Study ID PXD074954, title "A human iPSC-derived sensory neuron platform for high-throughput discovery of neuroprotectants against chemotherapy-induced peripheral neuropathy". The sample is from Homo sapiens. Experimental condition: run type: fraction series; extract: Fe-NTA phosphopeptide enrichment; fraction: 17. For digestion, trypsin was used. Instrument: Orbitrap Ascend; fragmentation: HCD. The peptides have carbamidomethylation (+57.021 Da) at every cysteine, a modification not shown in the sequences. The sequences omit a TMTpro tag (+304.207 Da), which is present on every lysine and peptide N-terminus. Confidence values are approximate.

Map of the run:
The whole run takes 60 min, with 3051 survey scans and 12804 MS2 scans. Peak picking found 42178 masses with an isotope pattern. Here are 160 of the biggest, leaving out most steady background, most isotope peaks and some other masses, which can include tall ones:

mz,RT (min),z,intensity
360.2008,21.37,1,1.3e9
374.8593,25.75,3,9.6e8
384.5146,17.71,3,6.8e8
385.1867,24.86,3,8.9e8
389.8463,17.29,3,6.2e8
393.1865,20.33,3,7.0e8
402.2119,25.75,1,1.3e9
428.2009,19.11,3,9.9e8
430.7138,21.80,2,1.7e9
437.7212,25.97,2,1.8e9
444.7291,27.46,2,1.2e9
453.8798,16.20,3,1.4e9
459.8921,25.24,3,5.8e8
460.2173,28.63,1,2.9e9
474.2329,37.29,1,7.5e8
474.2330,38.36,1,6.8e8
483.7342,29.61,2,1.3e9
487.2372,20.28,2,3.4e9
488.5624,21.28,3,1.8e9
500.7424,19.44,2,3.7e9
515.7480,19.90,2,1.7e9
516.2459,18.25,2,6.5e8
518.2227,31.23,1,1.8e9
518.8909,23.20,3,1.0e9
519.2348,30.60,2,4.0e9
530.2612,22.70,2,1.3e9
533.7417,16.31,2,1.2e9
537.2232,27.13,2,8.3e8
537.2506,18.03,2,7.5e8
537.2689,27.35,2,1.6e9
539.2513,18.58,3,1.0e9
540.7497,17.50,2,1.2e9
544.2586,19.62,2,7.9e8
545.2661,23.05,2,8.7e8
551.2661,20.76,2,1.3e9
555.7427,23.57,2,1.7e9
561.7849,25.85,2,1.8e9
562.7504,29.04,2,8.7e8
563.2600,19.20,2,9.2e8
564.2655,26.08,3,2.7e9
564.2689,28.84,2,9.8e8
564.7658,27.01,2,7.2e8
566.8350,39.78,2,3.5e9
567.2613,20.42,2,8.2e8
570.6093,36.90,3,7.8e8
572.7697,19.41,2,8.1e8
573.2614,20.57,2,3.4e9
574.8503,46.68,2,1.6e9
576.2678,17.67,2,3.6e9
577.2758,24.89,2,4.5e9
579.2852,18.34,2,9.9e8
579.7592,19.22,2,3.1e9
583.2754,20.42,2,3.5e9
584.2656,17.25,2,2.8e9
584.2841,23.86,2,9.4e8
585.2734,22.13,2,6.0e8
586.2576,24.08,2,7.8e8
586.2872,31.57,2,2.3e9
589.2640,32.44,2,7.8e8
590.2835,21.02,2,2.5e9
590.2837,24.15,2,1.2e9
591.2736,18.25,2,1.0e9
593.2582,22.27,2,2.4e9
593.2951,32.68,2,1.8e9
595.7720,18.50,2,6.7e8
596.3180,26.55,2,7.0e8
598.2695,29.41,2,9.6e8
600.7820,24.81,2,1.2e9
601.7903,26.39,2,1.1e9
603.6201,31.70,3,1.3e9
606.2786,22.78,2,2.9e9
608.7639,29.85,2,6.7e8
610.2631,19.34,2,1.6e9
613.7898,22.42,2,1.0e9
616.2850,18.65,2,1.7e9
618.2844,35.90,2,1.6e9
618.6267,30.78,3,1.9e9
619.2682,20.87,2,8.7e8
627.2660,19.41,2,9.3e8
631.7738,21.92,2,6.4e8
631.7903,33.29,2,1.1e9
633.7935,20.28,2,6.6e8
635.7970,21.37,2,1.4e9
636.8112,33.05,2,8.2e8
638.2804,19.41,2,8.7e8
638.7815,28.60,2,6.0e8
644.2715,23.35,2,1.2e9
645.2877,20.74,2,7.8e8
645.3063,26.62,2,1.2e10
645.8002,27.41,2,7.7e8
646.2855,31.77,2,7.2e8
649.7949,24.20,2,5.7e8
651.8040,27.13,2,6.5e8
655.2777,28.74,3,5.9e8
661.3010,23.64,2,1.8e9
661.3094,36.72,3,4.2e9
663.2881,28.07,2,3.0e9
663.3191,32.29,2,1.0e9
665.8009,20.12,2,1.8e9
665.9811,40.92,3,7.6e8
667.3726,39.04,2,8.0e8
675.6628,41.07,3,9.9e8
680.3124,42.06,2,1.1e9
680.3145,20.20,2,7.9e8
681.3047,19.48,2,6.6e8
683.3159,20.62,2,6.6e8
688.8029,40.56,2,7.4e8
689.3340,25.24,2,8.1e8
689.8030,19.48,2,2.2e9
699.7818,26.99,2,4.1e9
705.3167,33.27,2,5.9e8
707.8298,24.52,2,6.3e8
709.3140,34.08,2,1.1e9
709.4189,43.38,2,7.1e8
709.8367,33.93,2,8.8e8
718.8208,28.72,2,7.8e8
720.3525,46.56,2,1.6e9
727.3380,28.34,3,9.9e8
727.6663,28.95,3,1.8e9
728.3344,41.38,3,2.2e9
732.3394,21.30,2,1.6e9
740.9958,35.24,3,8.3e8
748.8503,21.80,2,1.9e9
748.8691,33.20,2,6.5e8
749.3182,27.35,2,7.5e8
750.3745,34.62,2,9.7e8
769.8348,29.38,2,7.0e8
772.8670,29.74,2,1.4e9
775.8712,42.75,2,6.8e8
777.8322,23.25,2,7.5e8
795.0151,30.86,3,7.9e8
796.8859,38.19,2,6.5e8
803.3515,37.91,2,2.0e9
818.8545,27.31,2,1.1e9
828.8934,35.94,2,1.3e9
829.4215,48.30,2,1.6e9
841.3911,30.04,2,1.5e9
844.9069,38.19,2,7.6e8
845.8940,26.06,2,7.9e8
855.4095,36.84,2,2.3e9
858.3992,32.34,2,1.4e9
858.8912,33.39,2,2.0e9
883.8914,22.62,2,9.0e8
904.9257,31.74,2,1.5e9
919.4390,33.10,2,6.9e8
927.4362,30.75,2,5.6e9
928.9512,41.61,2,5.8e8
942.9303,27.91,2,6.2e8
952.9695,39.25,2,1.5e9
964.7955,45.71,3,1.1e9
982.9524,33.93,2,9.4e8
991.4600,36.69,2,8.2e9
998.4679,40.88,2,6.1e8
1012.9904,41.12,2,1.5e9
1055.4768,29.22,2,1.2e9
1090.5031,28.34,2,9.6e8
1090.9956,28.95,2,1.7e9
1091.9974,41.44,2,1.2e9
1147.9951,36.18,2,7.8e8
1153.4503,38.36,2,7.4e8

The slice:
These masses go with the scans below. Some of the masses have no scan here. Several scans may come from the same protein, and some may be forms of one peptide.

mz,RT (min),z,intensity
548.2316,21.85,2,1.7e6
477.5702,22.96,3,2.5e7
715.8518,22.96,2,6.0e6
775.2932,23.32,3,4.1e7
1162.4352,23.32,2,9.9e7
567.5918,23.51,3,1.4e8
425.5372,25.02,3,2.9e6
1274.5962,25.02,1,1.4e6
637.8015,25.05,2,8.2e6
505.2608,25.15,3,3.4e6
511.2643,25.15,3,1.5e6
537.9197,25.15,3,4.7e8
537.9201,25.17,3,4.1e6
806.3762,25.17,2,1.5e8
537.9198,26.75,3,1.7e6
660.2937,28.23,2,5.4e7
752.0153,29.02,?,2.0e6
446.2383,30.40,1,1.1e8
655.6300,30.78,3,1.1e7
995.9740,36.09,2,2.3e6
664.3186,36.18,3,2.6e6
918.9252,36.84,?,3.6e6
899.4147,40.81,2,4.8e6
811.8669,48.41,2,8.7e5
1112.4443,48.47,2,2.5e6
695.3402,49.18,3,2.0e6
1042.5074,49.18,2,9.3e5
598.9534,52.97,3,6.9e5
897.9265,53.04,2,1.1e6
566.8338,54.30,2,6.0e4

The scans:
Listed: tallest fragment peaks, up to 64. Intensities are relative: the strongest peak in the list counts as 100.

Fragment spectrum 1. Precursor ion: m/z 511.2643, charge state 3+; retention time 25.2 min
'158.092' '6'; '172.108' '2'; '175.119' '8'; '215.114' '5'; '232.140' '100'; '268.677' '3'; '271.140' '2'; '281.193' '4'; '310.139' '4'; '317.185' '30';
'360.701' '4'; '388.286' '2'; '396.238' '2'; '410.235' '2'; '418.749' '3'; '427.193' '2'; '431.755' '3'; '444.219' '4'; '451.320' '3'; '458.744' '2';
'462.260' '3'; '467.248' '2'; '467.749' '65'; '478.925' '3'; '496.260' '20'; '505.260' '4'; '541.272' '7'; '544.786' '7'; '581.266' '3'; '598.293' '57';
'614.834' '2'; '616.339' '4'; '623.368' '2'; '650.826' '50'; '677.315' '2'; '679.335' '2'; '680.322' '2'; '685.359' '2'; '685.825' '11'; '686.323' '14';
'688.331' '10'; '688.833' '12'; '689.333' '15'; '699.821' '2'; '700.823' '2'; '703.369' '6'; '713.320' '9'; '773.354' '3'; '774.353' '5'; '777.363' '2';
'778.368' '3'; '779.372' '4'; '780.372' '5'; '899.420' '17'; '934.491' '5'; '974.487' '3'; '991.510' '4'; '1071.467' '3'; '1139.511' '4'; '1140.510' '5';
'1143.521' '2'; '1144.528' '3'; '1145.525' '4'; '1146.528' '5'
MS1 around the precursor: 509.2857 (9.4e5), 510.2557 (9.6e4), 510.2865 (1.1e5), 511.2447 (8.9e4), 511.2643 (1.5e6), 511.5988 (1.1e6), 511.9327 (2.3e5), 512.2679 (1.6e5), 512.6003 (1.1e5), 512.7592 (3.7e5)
Ions assigned:
y1 +R: 175.119
y2 +G: 232.140
y4 +PD: 444.219
y5 +P: 541.272
y5++: 271.140
y6 +G: 598.293
y7 +D: 713.320
y9 +SV: 899.420
y11 +GD: 1071.467
b3++ +RGD: 317.185
b4++ +S: 360.701
b5++ +V: 410.235
b6 +D: 934.491
b6++: 467.749
b7 +G: 991.510
b7++: 496.260
b8++ +P: 544.786
b10++ +PD: 650.826
b11++ +G: 679.335
y1-NH3: 158.092
y2-NH3: 215.114
y4-NH3: 427.193
y6-NH3: 581.266
b3-NH3: 616.339
b4-NH3: 703.369
b6-H2O++: 458.744
b7-NH3: 974.487
precursor-H2O+++: 505.260
internal PPD: 310.139
Sequence: RGDSVDGPPDGR - firm

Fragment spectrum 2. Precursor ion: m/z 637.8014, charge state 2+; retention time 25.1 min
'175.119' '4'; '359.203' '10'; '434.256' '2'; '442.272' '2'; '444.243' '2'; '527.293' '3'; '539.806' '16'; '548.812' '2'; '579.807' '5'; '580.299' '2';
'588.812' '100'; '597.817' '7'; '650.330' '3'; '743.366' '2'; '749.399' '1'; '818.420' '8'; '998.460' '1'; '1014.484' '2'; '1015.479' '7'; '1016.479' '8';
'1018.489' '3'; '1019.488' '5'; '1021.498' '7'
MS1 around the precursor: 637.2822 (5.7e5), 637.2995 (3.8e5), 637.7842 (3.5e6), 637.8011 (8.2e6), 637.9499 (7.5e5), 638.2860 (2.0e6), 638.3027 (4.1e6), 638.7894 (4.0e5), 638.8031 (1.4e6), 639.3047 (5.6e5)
Ions assigned:
y1 +R: 175.119
y3 +PS: 359.203
b1 +E: 434.256
b3 +SE: 650.330
b4 +V: 749.399
y5-H3PO4: 527.293
y7-H3PO4: 743.366
b5-H3PO4: 818.420
precursor-H3PO4++: 588.812
Sequence: ESEVS(ph)PSR - firm

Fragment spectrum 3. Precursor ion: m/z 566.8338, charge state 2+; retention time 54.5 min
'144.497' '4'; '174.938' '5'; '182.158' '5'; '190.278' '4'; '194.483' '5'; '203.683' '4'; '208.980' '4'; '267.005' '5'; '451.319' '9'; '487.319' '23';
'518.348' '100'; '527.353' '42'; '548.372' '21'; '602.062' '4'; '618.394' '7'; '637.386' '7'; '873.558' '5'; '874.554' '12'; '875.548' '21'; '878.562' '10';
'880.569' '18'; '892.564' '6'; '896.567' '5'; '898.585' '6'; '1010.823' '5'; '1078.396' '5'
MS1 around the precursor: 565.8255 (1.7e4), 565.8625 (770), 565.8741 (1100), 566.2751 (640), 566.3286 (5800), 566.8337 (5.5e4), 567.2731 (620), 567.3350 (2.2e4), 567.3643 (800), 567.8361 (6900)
Ions assigned: nothing assigned
Sequence: no reliable match

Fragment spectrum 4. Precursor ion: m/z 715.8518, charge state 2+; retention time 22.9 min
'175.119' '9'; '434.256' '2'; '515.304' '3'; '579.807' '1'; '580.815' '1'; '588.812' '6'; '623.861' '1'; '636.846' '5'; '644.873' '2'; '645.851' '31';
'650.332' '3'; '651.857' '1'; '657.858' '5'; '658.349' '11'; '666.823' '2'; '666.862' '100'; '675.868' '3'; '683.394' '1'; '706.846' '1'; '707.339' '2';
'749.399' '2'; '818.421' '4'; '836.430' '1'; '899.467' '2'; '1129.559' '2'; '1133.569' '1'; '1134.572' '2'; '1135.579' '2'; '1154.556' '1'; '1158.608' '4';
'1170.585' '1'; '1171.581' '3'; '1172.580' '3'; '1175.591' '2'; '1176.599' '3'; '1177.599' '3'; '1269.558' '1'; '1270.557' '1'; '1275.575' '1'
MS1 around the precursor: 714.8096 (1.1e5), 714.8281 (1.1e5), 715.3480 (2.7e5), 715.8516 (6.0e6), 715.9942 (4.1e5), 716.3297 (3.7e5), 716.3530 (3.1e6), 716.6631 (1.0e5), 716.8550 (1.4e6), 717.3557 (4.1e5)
Compared with scan 2, the neutral mass is about 156.10 Da heavier. The peaks in common include scan 2's b1, b3, b4 and y1. Shifted by that mass: that scan's y3 to 515.304 (y4 here).
Ions assigned:
y1 +R: 175.119
y4 +PSR: 515.304
b1 +E: 434.256
b3 +SE: 650.332
b4 +V: 749.399
y6-H3PO4: 683.394
y8-H3PO4: 899.467
b5-H3PO4: 818.421
b8-H3PO4: 1158.608
b8-H3PO4++: 579.807
precursor-H3PO4++: 666.862
precursor-H2O++: 706.846
precursor-NH3++: 707.339
Sequence: ESEVS(ph)PSRR - fair; or ESEVSPS(ph)RR - speculative
Localization is not certain.

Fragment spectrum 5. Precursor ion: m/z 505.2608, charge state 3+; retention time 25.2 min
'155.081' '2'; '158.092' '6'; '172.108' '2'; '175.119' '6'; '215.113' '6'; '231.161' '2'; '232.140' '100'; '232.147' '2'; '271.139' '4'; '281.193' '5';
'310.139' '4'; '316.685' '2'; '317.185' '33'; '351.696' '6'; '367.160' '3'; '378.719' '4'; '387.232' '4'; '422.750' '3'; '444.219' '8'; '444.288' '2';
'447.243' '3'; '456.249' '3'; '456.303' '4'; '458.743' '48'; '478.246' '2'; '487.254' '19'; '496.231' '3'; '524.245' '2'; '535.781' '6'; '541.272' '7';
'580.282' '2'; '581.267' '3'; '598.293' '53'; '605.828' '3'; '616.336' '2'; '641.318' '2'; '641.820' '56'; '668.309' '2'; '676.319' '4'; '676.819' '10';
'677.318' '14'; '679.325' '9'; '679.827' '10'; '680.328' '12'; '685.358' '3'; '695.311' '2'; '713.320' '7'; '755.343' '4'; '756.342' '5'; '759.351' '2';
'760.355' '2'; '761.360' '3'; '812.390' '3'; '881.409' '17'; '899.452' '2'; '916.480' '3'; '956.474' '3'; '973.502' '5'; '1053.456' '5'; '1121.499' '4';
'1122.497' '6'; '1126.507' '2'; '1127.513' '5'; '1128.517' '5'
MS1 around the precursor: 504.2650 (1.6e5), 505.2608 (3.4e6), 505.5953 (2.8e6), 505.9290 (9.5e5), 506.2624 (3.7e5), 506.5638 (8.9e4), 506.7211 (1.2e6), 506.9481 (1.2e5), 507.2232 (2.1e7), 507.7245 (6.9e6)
Relative to scan 1, the neutral mass is about 18.01 Da lighter. Recurring here: scan 1's b3++, y1, y2, y4, y5, y5++, y6 and y7. Moved by the same mass, divided by the ion's charge: scan 1's b4++ to 351.696, b6 to 916.480, b6++ to 458.743, b7 to 973.502, b7++ to 487.254.
Ions assigned:
y1 +R: 175.119
y2 +G: 232.140
y4 +PD: 444.219
y5 +P: 541.272
y5++: 271.139
y6 +G: 598.293
y7 +D: 713.320
y8 +V: 812.390
y9 +S(-h2o): 881.409
y11 +GD: 1053.456
b1++ +R: 231.161
b3++ +GD: 317.185
b4++ +S(-h2o): 351.696
b6 +VD: 916.480
b6++: 458.743
b7 +G: 973.502
b7++: 487.254
b8++ +P: 535.781
b10++ +PD: 641.820
y1-NH3: 158.092
y2-NH3: 215.113
y5-NH3: 524.245
y6-H2O: 580.282
y6-NH3: 581.267
y7-H2O: 695.311
b3-NH3: 616.336
b4-NH3: 685.358
b6-NH3: 899.452
b7-NH3: 956.474
b7-H2O++: 478.246
internal GP: 155.081
internal PPD: 310.139
internal DGPP: 367.160
Sequence: RGDS(-h2o)VDGPPDGR - good

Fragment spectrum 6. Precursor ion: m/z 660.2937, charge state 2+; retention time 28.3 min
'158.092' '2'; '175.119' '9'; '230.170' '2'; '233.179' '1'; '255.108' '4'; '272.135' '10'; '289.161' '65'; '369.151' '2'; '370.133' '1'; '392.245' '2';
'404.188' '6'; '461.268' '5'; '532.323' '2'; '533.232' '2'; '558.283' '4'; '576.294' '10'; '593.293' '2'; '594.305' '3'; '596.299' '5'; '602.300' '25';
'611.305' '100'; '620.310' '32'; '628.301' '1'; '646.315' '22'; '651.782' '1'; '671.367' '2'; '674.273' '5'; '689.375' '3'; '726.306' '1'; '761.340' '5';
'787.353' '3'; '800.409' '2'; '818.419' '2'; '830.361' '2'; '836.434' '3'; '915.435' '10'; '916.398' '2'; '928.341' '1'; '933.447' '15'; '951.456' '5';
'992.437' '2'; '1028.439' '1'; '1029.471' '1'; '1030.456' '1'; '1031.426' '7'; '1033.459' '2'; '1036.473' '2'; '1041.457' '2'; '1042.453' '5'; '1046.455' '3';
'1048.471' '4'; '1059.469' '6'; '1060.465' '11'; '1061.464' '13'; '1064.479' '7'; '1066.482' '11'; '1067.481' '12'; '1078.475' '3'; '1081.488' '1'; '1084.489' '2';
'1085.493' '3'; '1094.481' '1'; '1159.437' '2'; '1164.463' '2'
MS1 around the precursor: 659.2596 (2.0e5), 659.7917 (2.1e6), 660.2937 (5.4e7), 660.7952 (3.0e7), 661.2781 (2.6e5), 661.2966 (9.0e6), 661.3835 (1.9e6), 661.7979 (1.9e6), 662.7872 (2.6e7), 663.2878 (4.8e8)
Ions assigned:
y1 +R: 175.119
y2 +N: 289.161
y3 +D: 404.188
y4 +E: 533.232
y5 +L: 646.315
y6 +D: 761.340
y7 +S(ph): 928.341
b1 +S: 392.245
b3 +S(ph)D: 674.273
b4 +L: 787.353
b5 +E: 916.398
b6 +D: 1031.426
y1-NH3: 158.092
y2-NH3: 272.135
y5-H2O: 628.301
y7-H3PO4: 830.361
b2-H3PO4: 461.268
b3-H3PO4: 576.294
b4-H3PO4: 689.375
b5-H3PO4: 818.419
b6-H3PO4: 933.447
precursor-H3PO4++: 611.305
precursor-NH3++: 651.782
Sequence: SS(ph)DLEDNR - firm

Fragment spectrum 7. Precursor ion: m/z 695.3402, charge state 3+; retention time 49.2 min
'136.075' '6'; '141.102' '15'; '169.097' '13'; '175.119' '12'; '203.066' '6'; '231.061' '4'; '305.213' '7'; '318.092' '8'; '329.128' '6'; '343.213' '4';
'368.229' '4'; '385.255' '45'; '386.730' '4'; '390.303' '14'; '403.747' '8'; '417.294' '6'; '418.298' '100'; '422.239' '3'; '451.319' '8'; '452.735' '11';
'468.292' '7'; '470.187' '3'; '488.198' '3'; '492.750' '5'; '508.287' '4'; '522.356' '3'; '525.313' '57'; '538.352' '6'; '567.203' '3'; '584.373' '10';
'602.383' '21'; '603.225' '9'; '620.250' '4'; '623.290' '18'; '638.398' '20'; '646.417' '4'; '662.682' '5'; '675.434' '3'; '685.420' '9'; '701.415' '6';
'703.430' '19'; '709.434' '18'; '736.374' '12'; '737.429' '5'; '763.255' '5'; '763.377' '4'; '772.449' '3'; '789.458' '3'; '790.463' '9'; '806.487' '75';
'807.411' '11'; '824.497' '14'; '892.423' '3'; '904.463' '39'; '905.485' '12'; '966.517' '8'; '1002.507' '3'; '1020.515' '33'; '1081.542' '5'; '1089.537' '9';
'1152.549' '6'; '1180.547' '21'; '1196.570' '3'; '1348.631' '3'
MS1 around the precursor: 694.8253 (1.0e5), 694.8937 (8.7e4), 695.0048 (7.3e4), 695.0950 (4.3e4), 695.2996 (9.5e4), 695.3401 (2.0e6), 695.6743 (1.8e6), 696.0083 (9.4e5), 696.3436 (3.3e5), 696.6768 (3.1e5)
Ions assigned:
y1 +R: 175.119
y3 +PL: 385.255
y5 +GT(ph): 623.290
y6 +I: 736.374
y7 +A: 807.411
y8 +P: 904.463
y8++: 452.735
b1 +L: 418.298
b3 +PS: 602.383
b4 +T: 703.430
b5 +S: 790.463
b6 +D: 905.485
b7 +D: 1020.515
b8 +C: 1180.547
b10 +PA: 1348.631
y3-NH3: 368.229
y4-H3PO4: 468.292
y5-H3PO4: 525.313
y6-H3PO4: 638.398
y7-H3PO4: 709.434
y8-H3PO4: 806.487
y8-H3PO4++: 403.747
y9-H3PO4: 966.517
y10-H3PO4: 1081.542
y11-H3PO4: 1196.570
b3-H2O: 584.373
b4-H2O: 685.420
b5-H2O: 772.449
b7-H2O: 1002.507
a1: 390.303
a4: 675.434
a8: 1152.549
precursor-H3PO4+++: 662.682
internal PA-CO: 141.102
internal PA: 169.097
internal SD: 203.066
internal DD: 231.061
internal SDD: 318.092
internal CPA: 329.128
internal PSTSD: 488.198
internal PSTSDD: 603.225
tag ion: 305.213
Sequence: LPSTSDDCPAIGT(ph)PLR - firm

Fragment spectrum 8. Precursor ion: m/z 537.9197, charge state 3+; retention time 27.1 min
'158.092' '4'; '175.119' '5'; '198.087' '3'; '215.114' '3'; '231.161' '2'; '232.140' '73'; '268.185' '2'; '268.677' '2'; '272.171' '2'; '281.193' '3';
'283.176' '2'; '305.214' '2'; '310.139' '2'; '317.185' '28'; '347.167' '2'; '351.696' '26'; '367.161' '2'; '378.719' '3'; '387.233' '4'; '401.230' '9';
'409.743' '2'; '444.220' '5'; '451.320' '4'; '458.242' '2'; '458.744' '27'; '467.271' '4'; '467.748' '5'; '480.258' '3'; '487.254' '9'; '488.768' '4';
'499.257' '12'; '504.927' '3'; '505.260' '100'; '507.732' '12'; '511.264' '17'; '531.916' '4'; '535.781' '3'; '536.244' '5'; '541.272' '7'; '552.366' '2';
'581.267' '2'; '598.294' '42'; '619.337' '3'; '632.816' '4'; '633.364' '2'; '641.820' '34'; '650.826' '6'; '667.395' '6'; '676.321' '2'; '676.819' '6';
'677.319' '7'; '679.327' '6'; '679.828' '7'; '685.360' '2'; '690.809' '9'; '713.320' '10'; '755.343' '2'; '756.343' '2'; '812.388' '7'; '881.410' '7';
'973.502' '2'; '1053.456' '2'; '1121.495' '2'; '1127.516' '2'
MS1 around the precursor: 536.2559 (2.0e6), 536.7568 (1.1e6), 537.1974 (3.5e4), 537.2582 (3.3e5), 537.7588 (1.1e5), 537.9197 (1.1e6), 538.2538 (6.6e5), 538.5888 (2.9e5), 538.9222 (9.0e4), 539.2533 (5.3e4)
Against scan 1, this peptide measures about 79.97 Da heavier. The peaks in common include scan 1's b3++, y1, y2, y4, y5, y6 and y7. Shifted by that mass, divided by the ion's charge: that scan's b6++ to 507.732, b7++ to 536.244, b10++ to 690.809.
Ions assigned:
y1 +R: 175.119
y2 +G: 232.140
y3 +D: 347.167
y4 +P: 444.220
y5 +P: 541.272
y6 +G: 598.294
y7 +D: 713.320
y8 +V: 812.388
b1++ +R: 231.161
b3 +GD: 633.364
b3++: 317.185
b6++ +S(ph)VD: 507.732
b7++ +G: 536.244
b10++ +PPD: 690.809
y1-NH3: 158.092
y2-NH3: 215.114
y6-NH3: 581.267
b4-H3PO4++: 351.696
b5-H3PO4++: 401.230
b6-H3PO4++: 458.744
b7-H3PO4: 973.502
b7-H3PO4++: 487.254
b8-H3PO4++: 535.781
b10-H3PO4++: 641.820
precursor-H3PO4+++: 505.260
precursor-H2O+++: 531.916
internal PPD: 310.139
internal DGPP: 367.161
tag ion: 305.214
Sequence: RGDS(ph)VDGPPDGR - firm

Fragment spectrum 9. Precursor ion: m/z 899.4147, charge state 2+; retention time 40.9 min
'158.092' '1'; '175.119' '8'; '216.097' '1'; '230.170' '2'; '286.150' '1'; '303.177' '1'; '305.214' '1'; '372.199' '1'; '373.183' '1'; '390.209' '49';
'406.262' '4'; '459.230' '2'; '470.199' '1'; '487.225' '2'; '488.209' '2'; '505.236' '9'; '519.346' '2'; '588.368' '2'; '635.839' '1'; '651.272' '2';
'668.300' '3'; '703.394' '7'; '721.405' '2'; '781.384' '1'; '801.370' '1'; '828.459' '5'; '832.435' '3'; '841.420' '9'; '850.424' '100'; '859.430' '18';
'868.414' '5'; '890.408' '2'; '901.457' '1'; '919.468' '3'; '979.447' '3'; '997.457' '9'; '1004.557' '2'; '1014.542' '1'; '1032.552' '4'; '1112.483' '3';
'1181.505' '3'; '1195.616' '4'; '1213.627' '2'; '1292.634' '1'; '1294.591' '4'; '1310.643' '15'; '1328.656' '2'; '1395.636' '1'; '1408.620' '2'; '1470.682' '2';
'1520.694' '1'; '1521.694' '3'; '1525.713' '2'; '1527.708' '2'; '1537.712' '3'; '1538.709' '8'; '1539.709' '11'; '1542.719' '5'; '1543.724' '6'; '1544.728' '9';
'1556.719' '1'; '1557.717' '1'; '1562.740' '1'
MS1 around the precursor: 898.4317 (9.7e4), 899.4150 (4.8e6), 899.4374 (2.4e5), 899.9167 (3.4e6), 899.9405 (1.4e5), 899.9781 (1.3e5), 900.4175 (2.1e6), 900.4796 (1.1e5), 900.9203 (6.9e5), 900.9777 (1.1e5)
Ions assigned:
y1 +R: 175.119
y2 +Q: 303.177
y3 +S: 390.209
y4 +N(deam): 505.236
b1 +T: 406.262
b2 +L: 519.346
b4 +SD: 721.405
b9: 1408.620
y1-NH3: 158.092
y2-NH3: 286.150
y3-H2O: 372.199
y3-NH3: 373.183
y4-H2O: 487.225
y4-NH3: 488.209
b3-H2O: 588.368
b4-H2O: 703.394
b5-H2O: 832.435
b6-H2O: 919.468
b7-H2O: 1032.552
precursor-H3PO4++: 850.424
precursor-H2O++: 890.408
internal SQ: 216.097
tag ion: 305.214
Sequence: TLSDESIY(ph)N(deam)SQR - fair

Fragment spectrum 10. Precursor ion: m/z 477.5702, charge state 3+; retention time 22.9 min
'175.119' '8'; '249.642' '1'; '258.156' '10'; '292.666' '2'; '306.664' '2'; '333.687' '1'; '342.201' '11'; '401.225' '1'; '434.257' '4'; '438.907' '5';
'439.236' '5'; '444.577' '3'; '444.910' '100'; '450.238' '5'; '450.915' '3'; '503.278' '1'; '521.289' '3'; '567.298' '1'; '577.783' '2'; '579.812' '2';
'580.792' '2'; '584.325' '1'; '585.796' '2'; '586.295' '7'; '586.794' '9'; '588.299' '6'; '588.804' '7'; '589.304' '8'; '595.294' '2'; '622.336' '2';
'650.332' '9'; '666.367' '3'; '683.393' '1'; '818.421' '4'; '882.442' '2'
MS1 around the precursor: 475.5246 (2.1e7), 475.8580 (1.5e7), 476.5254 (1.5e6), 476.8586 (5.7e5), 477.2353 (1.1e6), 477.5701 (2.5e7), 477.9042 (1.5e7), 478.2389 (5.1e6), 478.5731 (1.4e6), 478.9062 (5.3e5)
Compared with scan 2, this peptide measures about 156.10 Da heavier. Shared peaks include scan 2's b1, b3 and y1.
Ions assigned:
y1 +R: 175.119
y4++ +PSR: 258.156
b1 +E: 434.257
b2 +S: 521.289
b3 +E: 650.332
y3-NH3: 401.225
y4-NH3++: 249.642
y5-H3PO4: 584.325
y5-H3PO4++: 292.666
y6-H3PO4: 683.393
y6-H3PO4++: 342.201
y8-H3PO4++: 450.238
b2-H2O: 503.278
b5-H3PO4: 818.421
b8-H3PO4++: 579.812
a3: 622.336
precursor-H3PO4+++: 444.910
Sequence: ESEVS(ph)PSRR - firm

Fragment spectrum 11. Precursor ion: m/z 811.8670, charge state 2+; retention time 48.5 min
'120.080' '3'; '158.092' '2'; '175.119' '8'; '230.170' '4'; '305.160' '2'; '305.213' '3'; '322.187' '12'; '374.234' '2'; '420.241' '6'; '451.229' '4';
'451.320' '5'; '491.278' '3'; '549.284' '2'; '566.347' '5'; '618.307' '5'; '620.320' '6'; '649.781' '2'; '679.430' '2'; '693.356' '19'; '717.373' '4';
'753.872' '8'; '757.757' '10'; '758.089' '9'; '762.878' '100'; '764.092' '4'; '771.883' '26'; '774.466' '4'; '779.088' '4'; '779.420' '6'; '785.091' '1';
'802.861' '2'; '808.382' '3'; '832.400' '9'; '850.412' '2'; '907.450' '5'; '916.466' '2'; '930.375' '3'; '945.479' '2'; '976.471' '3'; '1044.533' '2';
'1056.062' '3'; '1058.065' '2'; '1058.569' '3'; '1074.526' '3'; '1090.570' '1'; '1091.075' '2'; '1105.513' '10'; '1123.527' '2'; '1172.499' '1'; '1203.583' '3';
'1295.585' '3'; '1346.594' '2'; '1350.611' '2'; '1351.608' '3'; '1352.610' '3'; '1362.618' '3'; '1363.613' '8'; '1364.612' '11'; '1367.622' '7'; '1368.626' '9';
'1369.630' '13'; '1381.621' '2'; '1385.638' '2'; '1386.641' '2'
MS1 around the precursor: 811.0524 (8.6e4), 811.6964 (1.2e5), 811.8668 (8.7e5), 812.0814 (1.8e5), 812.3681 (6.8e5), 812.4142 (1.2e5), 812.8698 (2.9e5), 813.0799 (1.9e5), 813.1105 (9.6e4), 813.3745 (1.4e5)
Ions assigned:
y1 +R: 175.119
y2 +F: 322.187
y3 +E: 451.229
y5 +LE: 693.356
y6 +D: 808.382
y7 +V: 907.450
b1 +D: 420.241
b2 +E: 549.284
b5 +S(ph)VD: 930.375
b7 +LE: 1172.499
y1-NH3: 158.092
y2-NH3: 305.160
y8-H3PO4: 976.471
y9-H3PO4: 1105.513
b3-H3PO4: 618.307
b4-H3PO4: 717.373
b5-H3PO4: 832.400
b6-H3PO4: 945.479
b7-H3PO4: 1074.526
precursor-H3PO4++: 762.878
precursor-H2O++: 802.861
imm(F): 120.080
tag ion: 305.213
Sequence: DES(ph)VDLEEFR - firm

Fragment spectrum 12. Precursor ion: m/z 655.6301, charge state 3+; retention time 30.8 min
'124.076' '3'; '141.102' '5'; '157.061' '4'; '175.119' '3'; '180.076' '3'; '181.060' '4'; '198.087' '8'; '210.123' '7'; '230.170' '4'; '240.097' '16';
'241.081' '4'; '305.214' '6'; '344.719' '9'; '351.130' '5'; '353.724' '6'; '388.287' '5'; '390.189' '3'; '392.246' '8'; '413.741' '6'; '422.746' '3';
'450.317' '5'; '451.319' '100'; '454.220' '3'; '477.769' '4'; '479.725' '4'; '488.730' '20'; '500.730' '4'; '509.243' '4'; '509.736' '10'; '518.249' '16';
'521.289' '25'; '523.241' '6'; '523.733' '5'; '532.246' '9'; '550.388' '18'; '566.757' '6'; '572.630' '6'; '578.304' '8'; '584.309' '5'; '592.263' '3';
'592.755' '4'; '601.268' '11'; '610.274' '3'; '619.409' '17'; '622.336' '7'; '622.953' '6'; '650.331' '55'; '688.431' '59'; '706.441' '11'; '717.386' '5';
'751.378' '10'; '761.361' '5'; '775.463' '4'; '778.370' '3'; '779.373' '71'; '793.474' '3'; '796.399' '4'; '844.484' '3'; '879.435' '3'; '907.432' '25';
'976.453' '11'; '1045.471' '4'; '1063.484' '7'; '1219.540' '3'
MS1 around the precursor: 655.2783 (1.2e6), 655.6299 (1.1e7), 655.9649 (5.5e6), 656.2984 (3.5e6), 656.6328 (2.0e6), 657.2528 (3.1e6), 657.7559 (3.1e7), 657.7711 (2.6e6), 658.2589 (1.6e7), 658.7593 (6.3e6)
Ions assigned:
y1 +K: 451.319
y2 +V: 550.388
y3 +S(ph): 717.386
b1 +S: 392.246
b2 +E: 521.289
b3 +E: 650.331
b4 +E: 779.373
b5 +Q: 907.432
y3-H3PO4: 619.409
y4-H3PO4: 706.441
y4-H3PO4++: 353.724
y5-H3PO4: 793.474
b4-H2O: 761.361
b6-H3PO4: 976.453
b7-H3PO4: 1063.484
a3: 622.336
a4: 751.378
a5: 879.435
tag ion: 305.214
Sequence: SEEEQS(ph)SSS(ph)VK - firm

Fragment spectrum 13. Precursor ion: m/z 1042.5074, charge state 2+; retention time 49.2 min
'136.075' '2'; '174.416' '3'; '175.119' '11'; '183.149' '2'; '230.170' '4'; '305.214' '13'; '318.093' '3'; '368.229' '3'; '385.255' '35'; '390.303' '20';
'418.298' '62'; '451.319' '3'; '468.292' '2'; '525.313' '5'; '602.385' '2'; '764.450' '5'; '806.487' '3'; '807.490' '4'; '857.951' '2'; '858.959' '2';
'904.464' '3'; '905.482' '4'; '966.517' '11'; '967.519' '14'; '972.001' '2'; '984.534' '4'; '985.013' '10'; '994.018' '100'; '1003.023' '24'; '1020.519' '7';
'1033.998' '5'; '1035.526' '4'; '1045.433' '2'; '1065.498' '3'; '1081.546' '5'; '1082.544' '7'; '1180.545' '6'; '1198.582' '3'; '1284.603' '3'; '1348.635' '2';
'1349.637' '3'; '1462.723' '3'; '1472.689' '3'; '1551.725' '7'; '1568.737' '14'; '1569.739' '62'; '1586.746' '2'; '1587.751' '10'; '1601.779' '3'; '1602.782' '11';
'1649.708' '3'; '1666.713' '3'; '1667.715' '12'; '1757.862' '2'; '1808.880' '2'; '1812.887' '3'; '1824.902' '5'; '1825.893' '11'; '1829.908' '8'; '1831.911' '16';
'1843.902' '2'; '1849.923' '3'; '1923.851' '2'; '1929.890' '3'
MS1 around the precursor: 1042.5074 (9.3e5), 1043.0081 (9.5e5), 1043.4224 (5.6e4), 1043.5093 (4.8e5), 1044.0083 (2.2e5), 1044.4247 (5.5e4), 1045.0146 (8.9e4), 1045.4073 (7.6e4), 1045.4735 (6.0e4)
Same neutral mass as scan 7, at another charge and at about the same time. Shared peaks include that scan's b3, b6, b7, b8, b10, y1, y3 and y8.
Ions assigned:
y1 +R: 175.119
y3 +PL: 385.255
y8: 904.464
y15: 1666.713
b1 +L: 418.298
b3 +PS: 602.385
b6 +TSD: 905.482
b7 +D: 1020.519
b8 +C: 1180.545
b10 +PA: 1348.635
y3-NH3: 368.229
y4-H3PO4: 468.292
y5-H3PO4: 525.313
y8-H3PO4: 806.487
y9-H3PO4: 966.517
y10-H3PO4: 1081.546
y15-H3PO4: 1568.737
b13-H3PO4: 1601.779
a1: 390.303
precursor-NH3++: 1033.998
internal SDD: 318.093
tag ion: 305.214
y10-H3PO4 isotope: 1082.544
b10 isotope: 1349.637
Sequence: LPSTSDDCPAIGT(ph)PLR - firm

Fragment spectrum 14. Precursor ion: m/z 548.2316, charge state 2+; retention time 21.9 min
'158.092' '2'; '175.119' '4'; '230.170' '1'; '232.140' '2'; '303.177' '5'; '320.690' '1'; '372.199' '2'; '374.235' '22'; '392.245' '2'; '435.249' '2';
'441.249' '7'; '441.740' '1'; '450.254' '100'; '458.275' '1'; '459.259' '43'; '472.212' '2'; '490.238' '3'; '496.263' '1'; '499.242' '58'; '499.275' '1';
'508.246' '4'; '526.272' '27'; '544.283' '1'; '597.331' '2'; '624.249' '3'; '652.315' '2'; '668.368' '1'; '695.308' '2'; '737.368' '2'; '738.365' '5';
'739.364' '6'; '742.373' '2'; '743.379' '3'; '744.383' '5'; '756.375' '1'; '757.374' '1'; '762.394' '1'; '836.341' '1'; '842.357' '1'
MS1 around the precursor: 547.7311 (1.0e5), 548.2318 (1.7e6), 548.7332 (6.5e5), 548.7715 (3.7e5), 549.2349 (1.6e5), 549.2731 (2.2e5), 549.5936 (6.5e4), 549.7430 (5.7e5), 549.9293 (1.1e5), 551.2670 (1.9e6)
Ions assigned:
y1 +R: 175.119
y2 +G: 232.140
y3 +A: 303.177
y6 +PGS(ph): 624.249
b1 +S(ph): 472.212
y1-NH3: 158.092
y4-H3PO4: 372.199
y6-H3PO4: 526.272
b4-H3PO4: 695.308
precursor-H3PO4++: 499.242
Sequence: S(ph)PGS(ph)AGR - firm

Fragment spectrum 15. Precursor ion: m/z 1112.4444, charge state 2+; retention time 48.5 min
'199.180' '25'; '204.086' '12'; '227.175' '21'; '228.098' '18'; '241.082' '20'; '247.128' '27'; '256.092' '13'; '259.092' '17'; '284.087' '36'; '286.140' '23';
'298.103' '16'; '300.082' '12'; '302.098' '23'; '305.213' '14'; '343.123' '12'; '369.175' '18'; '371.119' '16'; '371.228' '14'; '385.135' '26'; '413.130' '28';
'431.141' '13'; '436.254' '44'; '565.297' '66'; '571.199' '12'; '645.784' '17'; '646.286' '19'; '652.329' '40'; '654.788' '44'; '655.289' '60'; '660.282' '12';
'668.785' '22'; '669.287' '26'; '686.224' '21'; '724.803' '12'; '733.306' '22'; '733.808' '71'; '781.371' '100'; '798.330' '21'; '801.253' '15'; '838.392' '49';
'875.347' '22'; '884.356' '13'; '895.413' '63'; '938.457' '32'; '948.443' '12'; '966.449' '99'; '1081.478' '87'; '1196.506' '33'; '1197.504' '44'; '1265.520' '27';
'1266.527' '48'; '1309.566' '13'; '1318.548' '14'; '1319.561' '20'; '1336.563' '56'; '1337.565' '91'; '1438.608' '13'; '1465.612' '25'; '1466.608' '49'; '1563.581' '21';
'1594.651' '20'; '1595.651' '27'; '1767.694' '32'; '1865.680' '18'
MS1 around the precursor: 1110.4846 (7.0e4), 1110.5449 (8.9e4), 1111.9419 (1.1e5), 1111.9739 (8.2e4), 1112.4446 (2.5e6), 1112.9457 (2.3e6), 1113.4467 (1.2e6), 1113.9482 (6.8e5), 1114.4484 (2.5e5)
Ions assigned:
y2 +LD: 247.128
b1 +M: 436.254
b2 +E: 565.297
b3 +S: 652.329
b4 +E: 781.371
b5 +G: 838.392
b6 +G: 895.413
b7 +A: 966.449
b8 +D: 1081.478
b9 +D: 1196.506
b12 +S(ph)AE: 1563.581
b7-H2O: 948.443
b10-H3PO4: 1265.520
b11-H3PO4: 1336.563
b12-H3PO4: 1465.612
b13-H3PO4: 1594.651
a7: 938.457
internal GDL: 286.140
internal ADD: 302.098
internal EEGD: 431.141
tag ion: 305.213
b9 isotope: 1197.504
b11-H3PO4 isotope: 1337.565
b13-H3PO4 isotope: 1595.651
Sequence: MESEGGADDS(ph)AEEGDLLD - firm

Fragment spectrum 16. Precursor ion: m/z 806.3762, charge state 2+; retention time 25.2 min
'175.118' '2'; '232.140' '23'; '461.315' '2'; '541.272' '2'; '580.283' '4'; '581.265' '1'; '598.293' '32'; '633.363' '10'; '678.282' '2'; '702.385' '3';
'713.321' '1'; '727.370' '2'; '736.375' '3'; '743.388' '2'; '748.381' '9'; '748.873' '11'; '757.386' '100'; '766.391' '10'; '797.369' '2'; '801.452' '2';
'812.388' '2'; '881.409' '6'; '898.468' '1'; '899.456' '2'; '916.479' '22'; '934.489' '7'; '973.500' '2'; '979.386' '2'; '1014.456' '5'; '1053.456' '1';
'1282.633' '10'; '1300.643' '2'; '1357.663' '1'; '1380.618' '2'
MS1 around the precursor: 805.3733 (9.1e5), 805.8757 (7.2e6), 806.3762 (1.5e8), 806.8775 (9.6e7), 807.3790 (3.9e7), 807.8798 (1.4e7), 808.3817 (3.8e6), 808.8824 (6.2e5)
Same neutral mass as scan 8, at another charge, but 2 min earlier. The peaks in common include that scan's b3, y1, y2, y5, y6, y7 and y8.
Ions assigned:
y1 +R: 175.118
y2 +G: 232.140
y5 +PPD: 541.272
y6 +G: 598.293
y7 +D: 713.321
y8 +V: 812.388
y9 +S(ph): 979.386
b1 +R: 461.315
b3 +GD: 633.363
b6 +S(ph)VD: 1014.456
b10: 1380.618
y6-H2O: 580.283
y6-NH3: 581.265
b4-H3PO4: 702.385
b5-H3PO4: 801.452
b6-H3PO4: 916.479
b7-H3PO4: 973.500
b10-H3PO4: 1282.633
precursor-H3PO4++: 757.386
precursor-H2O++: 797.369
Sequence: RGDS(ph)VDGPPDGR - firm

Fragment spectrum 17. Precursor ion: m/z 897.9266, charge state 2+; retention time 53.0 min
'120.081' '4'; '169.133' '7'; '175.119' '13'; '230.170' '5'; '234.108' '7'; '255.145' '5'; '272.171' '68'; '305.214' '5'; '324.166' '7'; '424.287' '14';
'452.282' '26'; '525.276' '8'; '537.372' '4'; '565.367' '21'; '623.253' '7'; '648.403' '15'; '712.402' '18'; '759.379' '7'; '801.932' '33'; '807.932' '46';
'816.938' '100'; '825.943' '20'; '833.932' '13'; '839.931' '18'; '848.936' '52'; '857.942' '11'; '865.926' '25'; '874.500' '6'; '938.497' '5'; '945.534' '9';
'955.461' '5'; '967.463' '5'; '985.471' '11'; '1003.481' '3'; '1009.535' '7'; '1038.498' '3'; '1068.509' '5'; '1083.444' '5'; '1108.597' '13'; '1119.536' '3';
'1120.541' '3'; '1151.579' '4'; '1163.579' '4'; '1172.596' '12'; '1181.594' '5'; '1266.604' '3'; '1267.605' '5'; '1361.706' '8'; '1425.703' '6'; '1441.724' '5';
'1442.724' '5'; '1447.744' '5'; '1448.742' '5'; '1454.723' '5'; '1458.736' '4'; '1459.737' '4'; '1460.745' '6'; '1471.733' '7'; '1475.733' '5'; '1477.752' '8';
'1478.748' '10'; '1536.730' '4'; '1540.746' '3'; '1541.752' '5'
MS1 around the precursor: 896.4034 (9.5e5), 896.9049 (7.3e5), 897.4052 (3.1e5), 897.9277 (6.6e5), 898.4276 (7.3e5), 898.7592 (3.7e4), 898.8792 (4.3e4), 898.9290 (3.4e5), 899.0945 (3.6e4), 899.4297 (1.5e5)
Ions assigned:
y1 +R: 175.119
y2 +P: 272.171
y5 +PSS(ph): 623.253
y9: 1083.444
b1 +F: 452.282
b2 +L: 565.367
b3 +M(ox): 712.402
b5 +PE: 938.497
b6 +A: 1009.535
b7 +Y: 1172.596
y2-NH3: 255.145
y5-H3PO4: 525.276
y7-H3PO4: 759.379
y9-H3PO4: 985.471
b3-CH4SO: 648.403
b5-CH4SO: 874.500
b6-CH4SO: 945.534
b7-CH4SO: 1108.597
b10-H3PO4: 1425.703
a1: 424.287
a2: 537.372
precursor-H3PO4++: 848.936
precursor-CH4SO++: 865.926
imm(F): 120.081
tag ion: 305.214
Sequence: FLM(ox)PEAYPSS(ph)PR - good; or FLM(ox)PEAYPS(ph)SPR - speculative
Localization is not certain.

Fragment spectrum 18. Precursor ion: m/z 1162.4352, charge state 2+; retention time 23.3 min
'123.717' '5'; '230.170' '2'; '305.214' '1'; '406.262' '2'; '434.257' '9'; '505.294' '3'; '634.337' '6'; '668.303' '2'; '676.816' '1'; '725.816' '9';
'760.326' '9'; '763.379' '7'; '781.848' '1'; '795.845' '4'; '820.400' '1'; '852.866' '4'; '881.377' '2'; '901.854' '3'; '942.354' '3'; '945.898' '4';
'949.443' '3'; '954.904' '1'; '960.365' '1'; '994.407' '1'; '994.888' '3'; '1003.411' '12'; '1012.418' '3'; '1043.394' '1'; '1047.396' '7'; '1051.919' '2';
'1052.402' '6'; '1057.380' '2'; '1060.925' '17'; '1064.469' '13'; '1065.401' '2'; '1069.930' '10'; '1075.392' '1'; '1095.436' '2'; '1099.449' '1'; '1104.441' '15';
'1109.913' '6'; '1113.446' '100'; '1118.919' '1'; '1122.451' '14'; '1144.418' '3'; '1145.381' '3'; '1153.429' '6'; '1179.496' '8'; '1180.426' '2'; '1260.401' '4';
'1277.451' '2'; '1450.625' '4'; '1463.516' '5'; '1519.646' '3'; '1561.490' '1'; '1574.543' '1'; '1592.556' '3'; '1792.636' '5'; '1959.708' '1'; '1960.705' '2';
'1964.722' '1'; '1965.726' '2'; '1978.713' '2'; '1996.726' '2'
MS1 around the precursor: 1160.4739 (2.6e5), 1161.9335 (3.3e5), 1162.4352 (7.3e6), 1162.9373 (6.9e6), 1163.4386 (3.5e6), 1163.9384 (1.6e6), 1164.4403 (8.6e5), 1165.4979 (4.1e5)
Ions assigned:
y10: 1145.381
y11 +D: 1260.401
y14 +GED: 1561.490
b1 +E: 434.257
b2 +A: 505.294
b3 +E: 634.337
b4 +E: 763.379
b5 +G: 820.400
b6 +E: 949.443
b7 +D: 1064.469
b8 +D: 1179.496
b9++ +R: 668.303
b10 +D: 1450.625
b10++: 725.816
b13++ +S(ph)AN: 901.854
b15++ +GE: 994.888
b16++ +D: 1052.402
b17++ +D: 1109.913
y10-H3PO4: 1047.396
y12-H3PO4: 1277.451
y14-H3PO4: 1463.516
y15-H3PO4: 1592.556
y17-H3PO4: 1792.636
b11-H3PO4: 1519.646
b11-H3PO4++: 760.326
b12-H3PO4++: 795.845
b13-H3PO4++: 852.866
b14-H3PO4++: 881.377
b15-H3PO4++: 945.898
b16-H3PO4++: 1003.411
b16-H2O++: 1043.394
b17-H3PO4++: 1060.925
a1: 406.262
precursor-H3PO4++: 1113.446
precursor-H2O++: 1153.429
tag ion: 305.214
Sequence: EAEEGEDDRDS(ph)ANGEDDS - firm

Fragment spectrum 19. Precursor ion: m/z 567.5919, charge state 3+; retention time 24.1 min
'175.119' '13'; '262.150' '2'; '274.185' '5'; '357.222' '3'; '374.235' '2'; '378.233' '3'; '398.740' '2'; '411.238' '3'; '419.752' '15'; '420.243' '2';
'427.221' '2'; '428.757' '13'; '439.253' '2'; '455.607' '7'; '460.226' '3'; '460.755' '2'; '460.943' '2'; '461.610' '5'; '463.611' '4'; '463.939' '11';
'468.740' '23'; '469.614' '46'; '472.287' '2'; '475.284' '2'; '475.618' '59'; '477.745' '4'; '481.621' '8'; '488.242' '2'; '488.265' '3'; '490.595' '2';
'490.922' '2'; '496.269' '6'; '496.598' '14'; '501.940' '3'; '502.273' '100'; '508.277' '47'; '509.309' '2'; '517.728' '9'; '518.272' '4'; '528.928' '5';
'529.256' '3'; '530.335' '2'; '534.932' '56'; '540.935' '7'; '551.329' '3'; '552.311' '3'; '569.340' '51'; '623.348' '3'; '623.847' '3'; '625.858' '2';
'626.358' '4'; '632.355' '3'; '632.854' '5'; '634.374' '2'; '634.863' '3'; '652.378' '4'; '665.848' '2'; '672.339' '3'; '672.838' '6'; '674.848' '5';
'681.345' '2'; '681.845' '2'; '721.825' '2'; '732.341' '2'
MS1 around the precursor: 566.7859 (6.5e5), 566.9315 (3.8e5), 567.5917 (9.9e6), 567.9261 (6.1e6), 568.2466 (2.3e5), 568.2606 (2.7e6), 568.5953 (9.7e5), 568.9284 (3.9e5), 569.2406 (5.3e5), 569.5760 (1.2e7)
Ions assigned: nothing assigned
Sequence: unidentified

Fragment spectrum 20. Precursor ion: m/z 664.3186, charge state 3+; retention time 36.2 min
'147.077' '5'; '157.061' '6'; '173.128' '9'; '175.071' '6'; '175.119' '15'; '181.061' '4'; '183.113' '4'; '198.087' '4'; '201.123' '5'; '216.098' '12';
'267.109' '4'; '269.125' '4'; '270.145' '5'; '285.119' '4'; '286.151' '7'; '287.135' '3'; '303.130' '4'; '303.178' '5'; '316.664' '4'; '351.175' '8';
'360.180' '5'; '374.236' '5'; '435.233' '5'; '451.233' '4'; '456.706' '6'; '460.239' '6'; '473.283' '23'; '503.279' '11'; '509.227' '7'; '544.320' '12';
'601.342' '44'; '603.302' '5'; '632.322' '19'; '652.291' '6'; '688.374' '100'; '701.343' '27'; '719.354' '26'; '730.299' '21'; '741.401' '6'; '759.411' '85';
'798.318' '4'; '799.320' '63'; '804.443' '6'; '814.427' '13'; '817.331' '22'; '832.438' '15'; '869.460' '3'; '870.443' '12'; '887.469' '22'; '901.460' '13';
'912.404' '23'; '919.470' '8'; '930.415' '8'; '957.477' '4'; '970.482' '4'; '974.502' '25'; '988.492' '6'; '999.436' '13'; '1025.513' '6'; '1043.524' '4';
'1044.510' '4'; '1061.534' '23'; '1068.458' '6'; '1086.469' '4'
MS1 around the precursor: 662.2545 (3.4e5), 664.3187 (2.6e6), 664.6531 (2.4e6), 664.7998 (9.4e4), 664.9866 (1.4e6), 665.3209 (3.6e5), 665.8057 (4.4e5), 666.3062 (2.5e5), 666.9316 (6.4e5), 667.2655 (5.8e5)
Ions assigned:
y1 +R: 175.119
y2 +Q: 303.178
y4 +GL: 473.283
y5 +A: 544.320
y6 +G: 601.342
y7 +S: 688.374
y8 +A: 759.411
y9 +Q: 887.469
y10 +S: 974.502
y11 +S: 1061.534
b3 +S(ph)EE: 730.299
b4 +S: 817.331
b5 +L: 930.415
y2-NH3: 286.151
y8-H2O: 741.401
y9-H2O: 869.460
y9-NH3: 870.443
y9-H2O++: 435.233
y10-NH3: 957.477
y11-H2O: 1043.524
y11-NH3: 1044.510
b2-H3PO4: 503.279
b3-H3PO4: 632.322
b4-H3PO4: 719.354
b4-H2O: 799.320
b5-H3PO4: 832.438
b5-H2O: 912.404
b6-H3PO4: 919.470
b6-H2O: 999.436
b7-H2O: 1086.469
internal SS-CO: 147.077
internal SS-H2O: 157.061
internal SL-CO: 173.128
internal SS: 175.071
internal SL-H2O: 183.113
internal SQ-H2O: 198.087
internal SL: 201.123
internal SQ: 216.098
internal SQA-H2O: 269.125
internal SSQ-H2O: 285.119
internal SQA: 287.135
internal SSQ: 303.130
Sequence: S(ph)EESLSSQASGAGLQR - firm

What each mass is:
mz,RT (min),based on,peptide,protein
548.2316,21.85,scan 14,S(ph)PGS(ph)AGR,MED1
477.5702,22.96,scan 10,ESEVS(ph)PSRR,SDCCAG8
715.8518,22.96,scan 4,ESEVS(ph)PSRR (site uncertain),SDCCAG8
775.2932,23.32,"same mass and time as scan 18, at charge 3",EAEEGEDDRDS(ph)ANGEDDS,HNRNPC
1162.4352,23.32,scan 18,EAEEGEDDRDS(ph)ANGEDDS,HNRNPC
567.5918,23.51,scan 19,unknown,-
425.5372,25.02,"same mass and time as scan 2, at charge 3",ESEVS(ph)PSR,SDCCAG8
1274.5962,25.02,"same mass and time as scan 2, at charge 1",ESEVS(ph)PSR,SDCCAG8
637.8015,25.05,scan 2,ESEVS(ph)PSR,SDCCAG8
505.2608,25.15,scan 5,RGDS(-h2o)VDGPPDGR,CBARP
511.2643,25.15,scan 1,RGDSVDGPPDGR,CBARP
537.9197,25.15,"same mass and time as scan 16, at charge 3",RGDS(ph)VDGPPDGR,CBARP
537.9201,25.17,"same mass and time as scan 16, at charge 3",RGDS(ph)VDGPPDGR,CBARP
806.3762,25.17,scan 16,RGDS(ph)VDGPPDGR,CBARP
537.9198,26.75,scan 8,RGDS(ph)VDGPPDGR,CBARP
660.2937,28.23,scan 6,SS(ph)DLEDNR,SIPA1L1
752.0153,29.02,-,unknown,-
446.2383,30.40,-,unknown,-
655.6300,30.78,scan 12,SEEEQS(ph)SSS(ph)VK,HNRNPC
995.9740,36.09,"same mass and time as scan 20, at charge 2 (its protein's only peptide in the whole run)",S(ph)EESLSSQASGAGLQR,ARHGAP33 (rests on one peptide)
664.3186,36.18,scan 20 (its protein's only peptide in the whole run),S(ph)EESLSSQASGAGLQR,ARHGAP33 (rests on one peptide)
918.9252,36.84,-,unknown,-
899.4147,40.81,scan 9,TLSDESIY(ph)N(deam)SQR (uncertain),"SIPA1L1, if the peptide is right"
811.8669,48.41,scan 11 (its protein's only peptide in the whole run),DES(ph)VDLEEFR,DGCR8 (rests on one peptide)
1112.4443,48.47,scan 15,MESEGGADDS(ph)AEEGDLLD,HNRNPC
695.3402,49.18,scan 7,LPSTSDDCPAIGT(ph)PLR,MED1
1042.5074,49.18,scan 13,LPSTSDDCPAIGT(ph)PLR,MED1
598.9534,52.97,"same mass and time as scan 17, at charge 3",FLM(ox)PEAYPSS(ph)PR (site uncertain),SIPA1L1
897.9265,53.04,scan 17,FLM(ox)PEAYPSS(ph)PR (site uncertain),SIPA1L1
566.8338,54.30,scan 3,unknown,-

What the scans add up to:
- Scans 2, 4 and 10: 2 peptides of Serologically defined colon cancer antigen 8 (SDCCAG8, Q86SQ7). These scans cover residues 88-96 of its 713 residues.
- Scans 6 and 17: 2 peptides of Signal-induced proliferation-associated 1-like protein 1 (SIPA1L1, O43166). These scans cover residues 153-164 and 310-317 of its 1804 residues. Scan 9 may belong here too.
- Scans 7, 13 and 14: 2 peptides of Mediator of RNA polymerase II transcription subunit 1 (MED1, Q15648). These scans cover residues 793-808 and 1042-1048 of its 1581 residues.
- Scans 12, 15 and 18: 3 peptides of Heterogeneous nuclear ribonucleoproteins C1/C2 (HNRNPC, P07910). These scans cover residues 233-243, 251-268 and 289-306 of its 306 residues.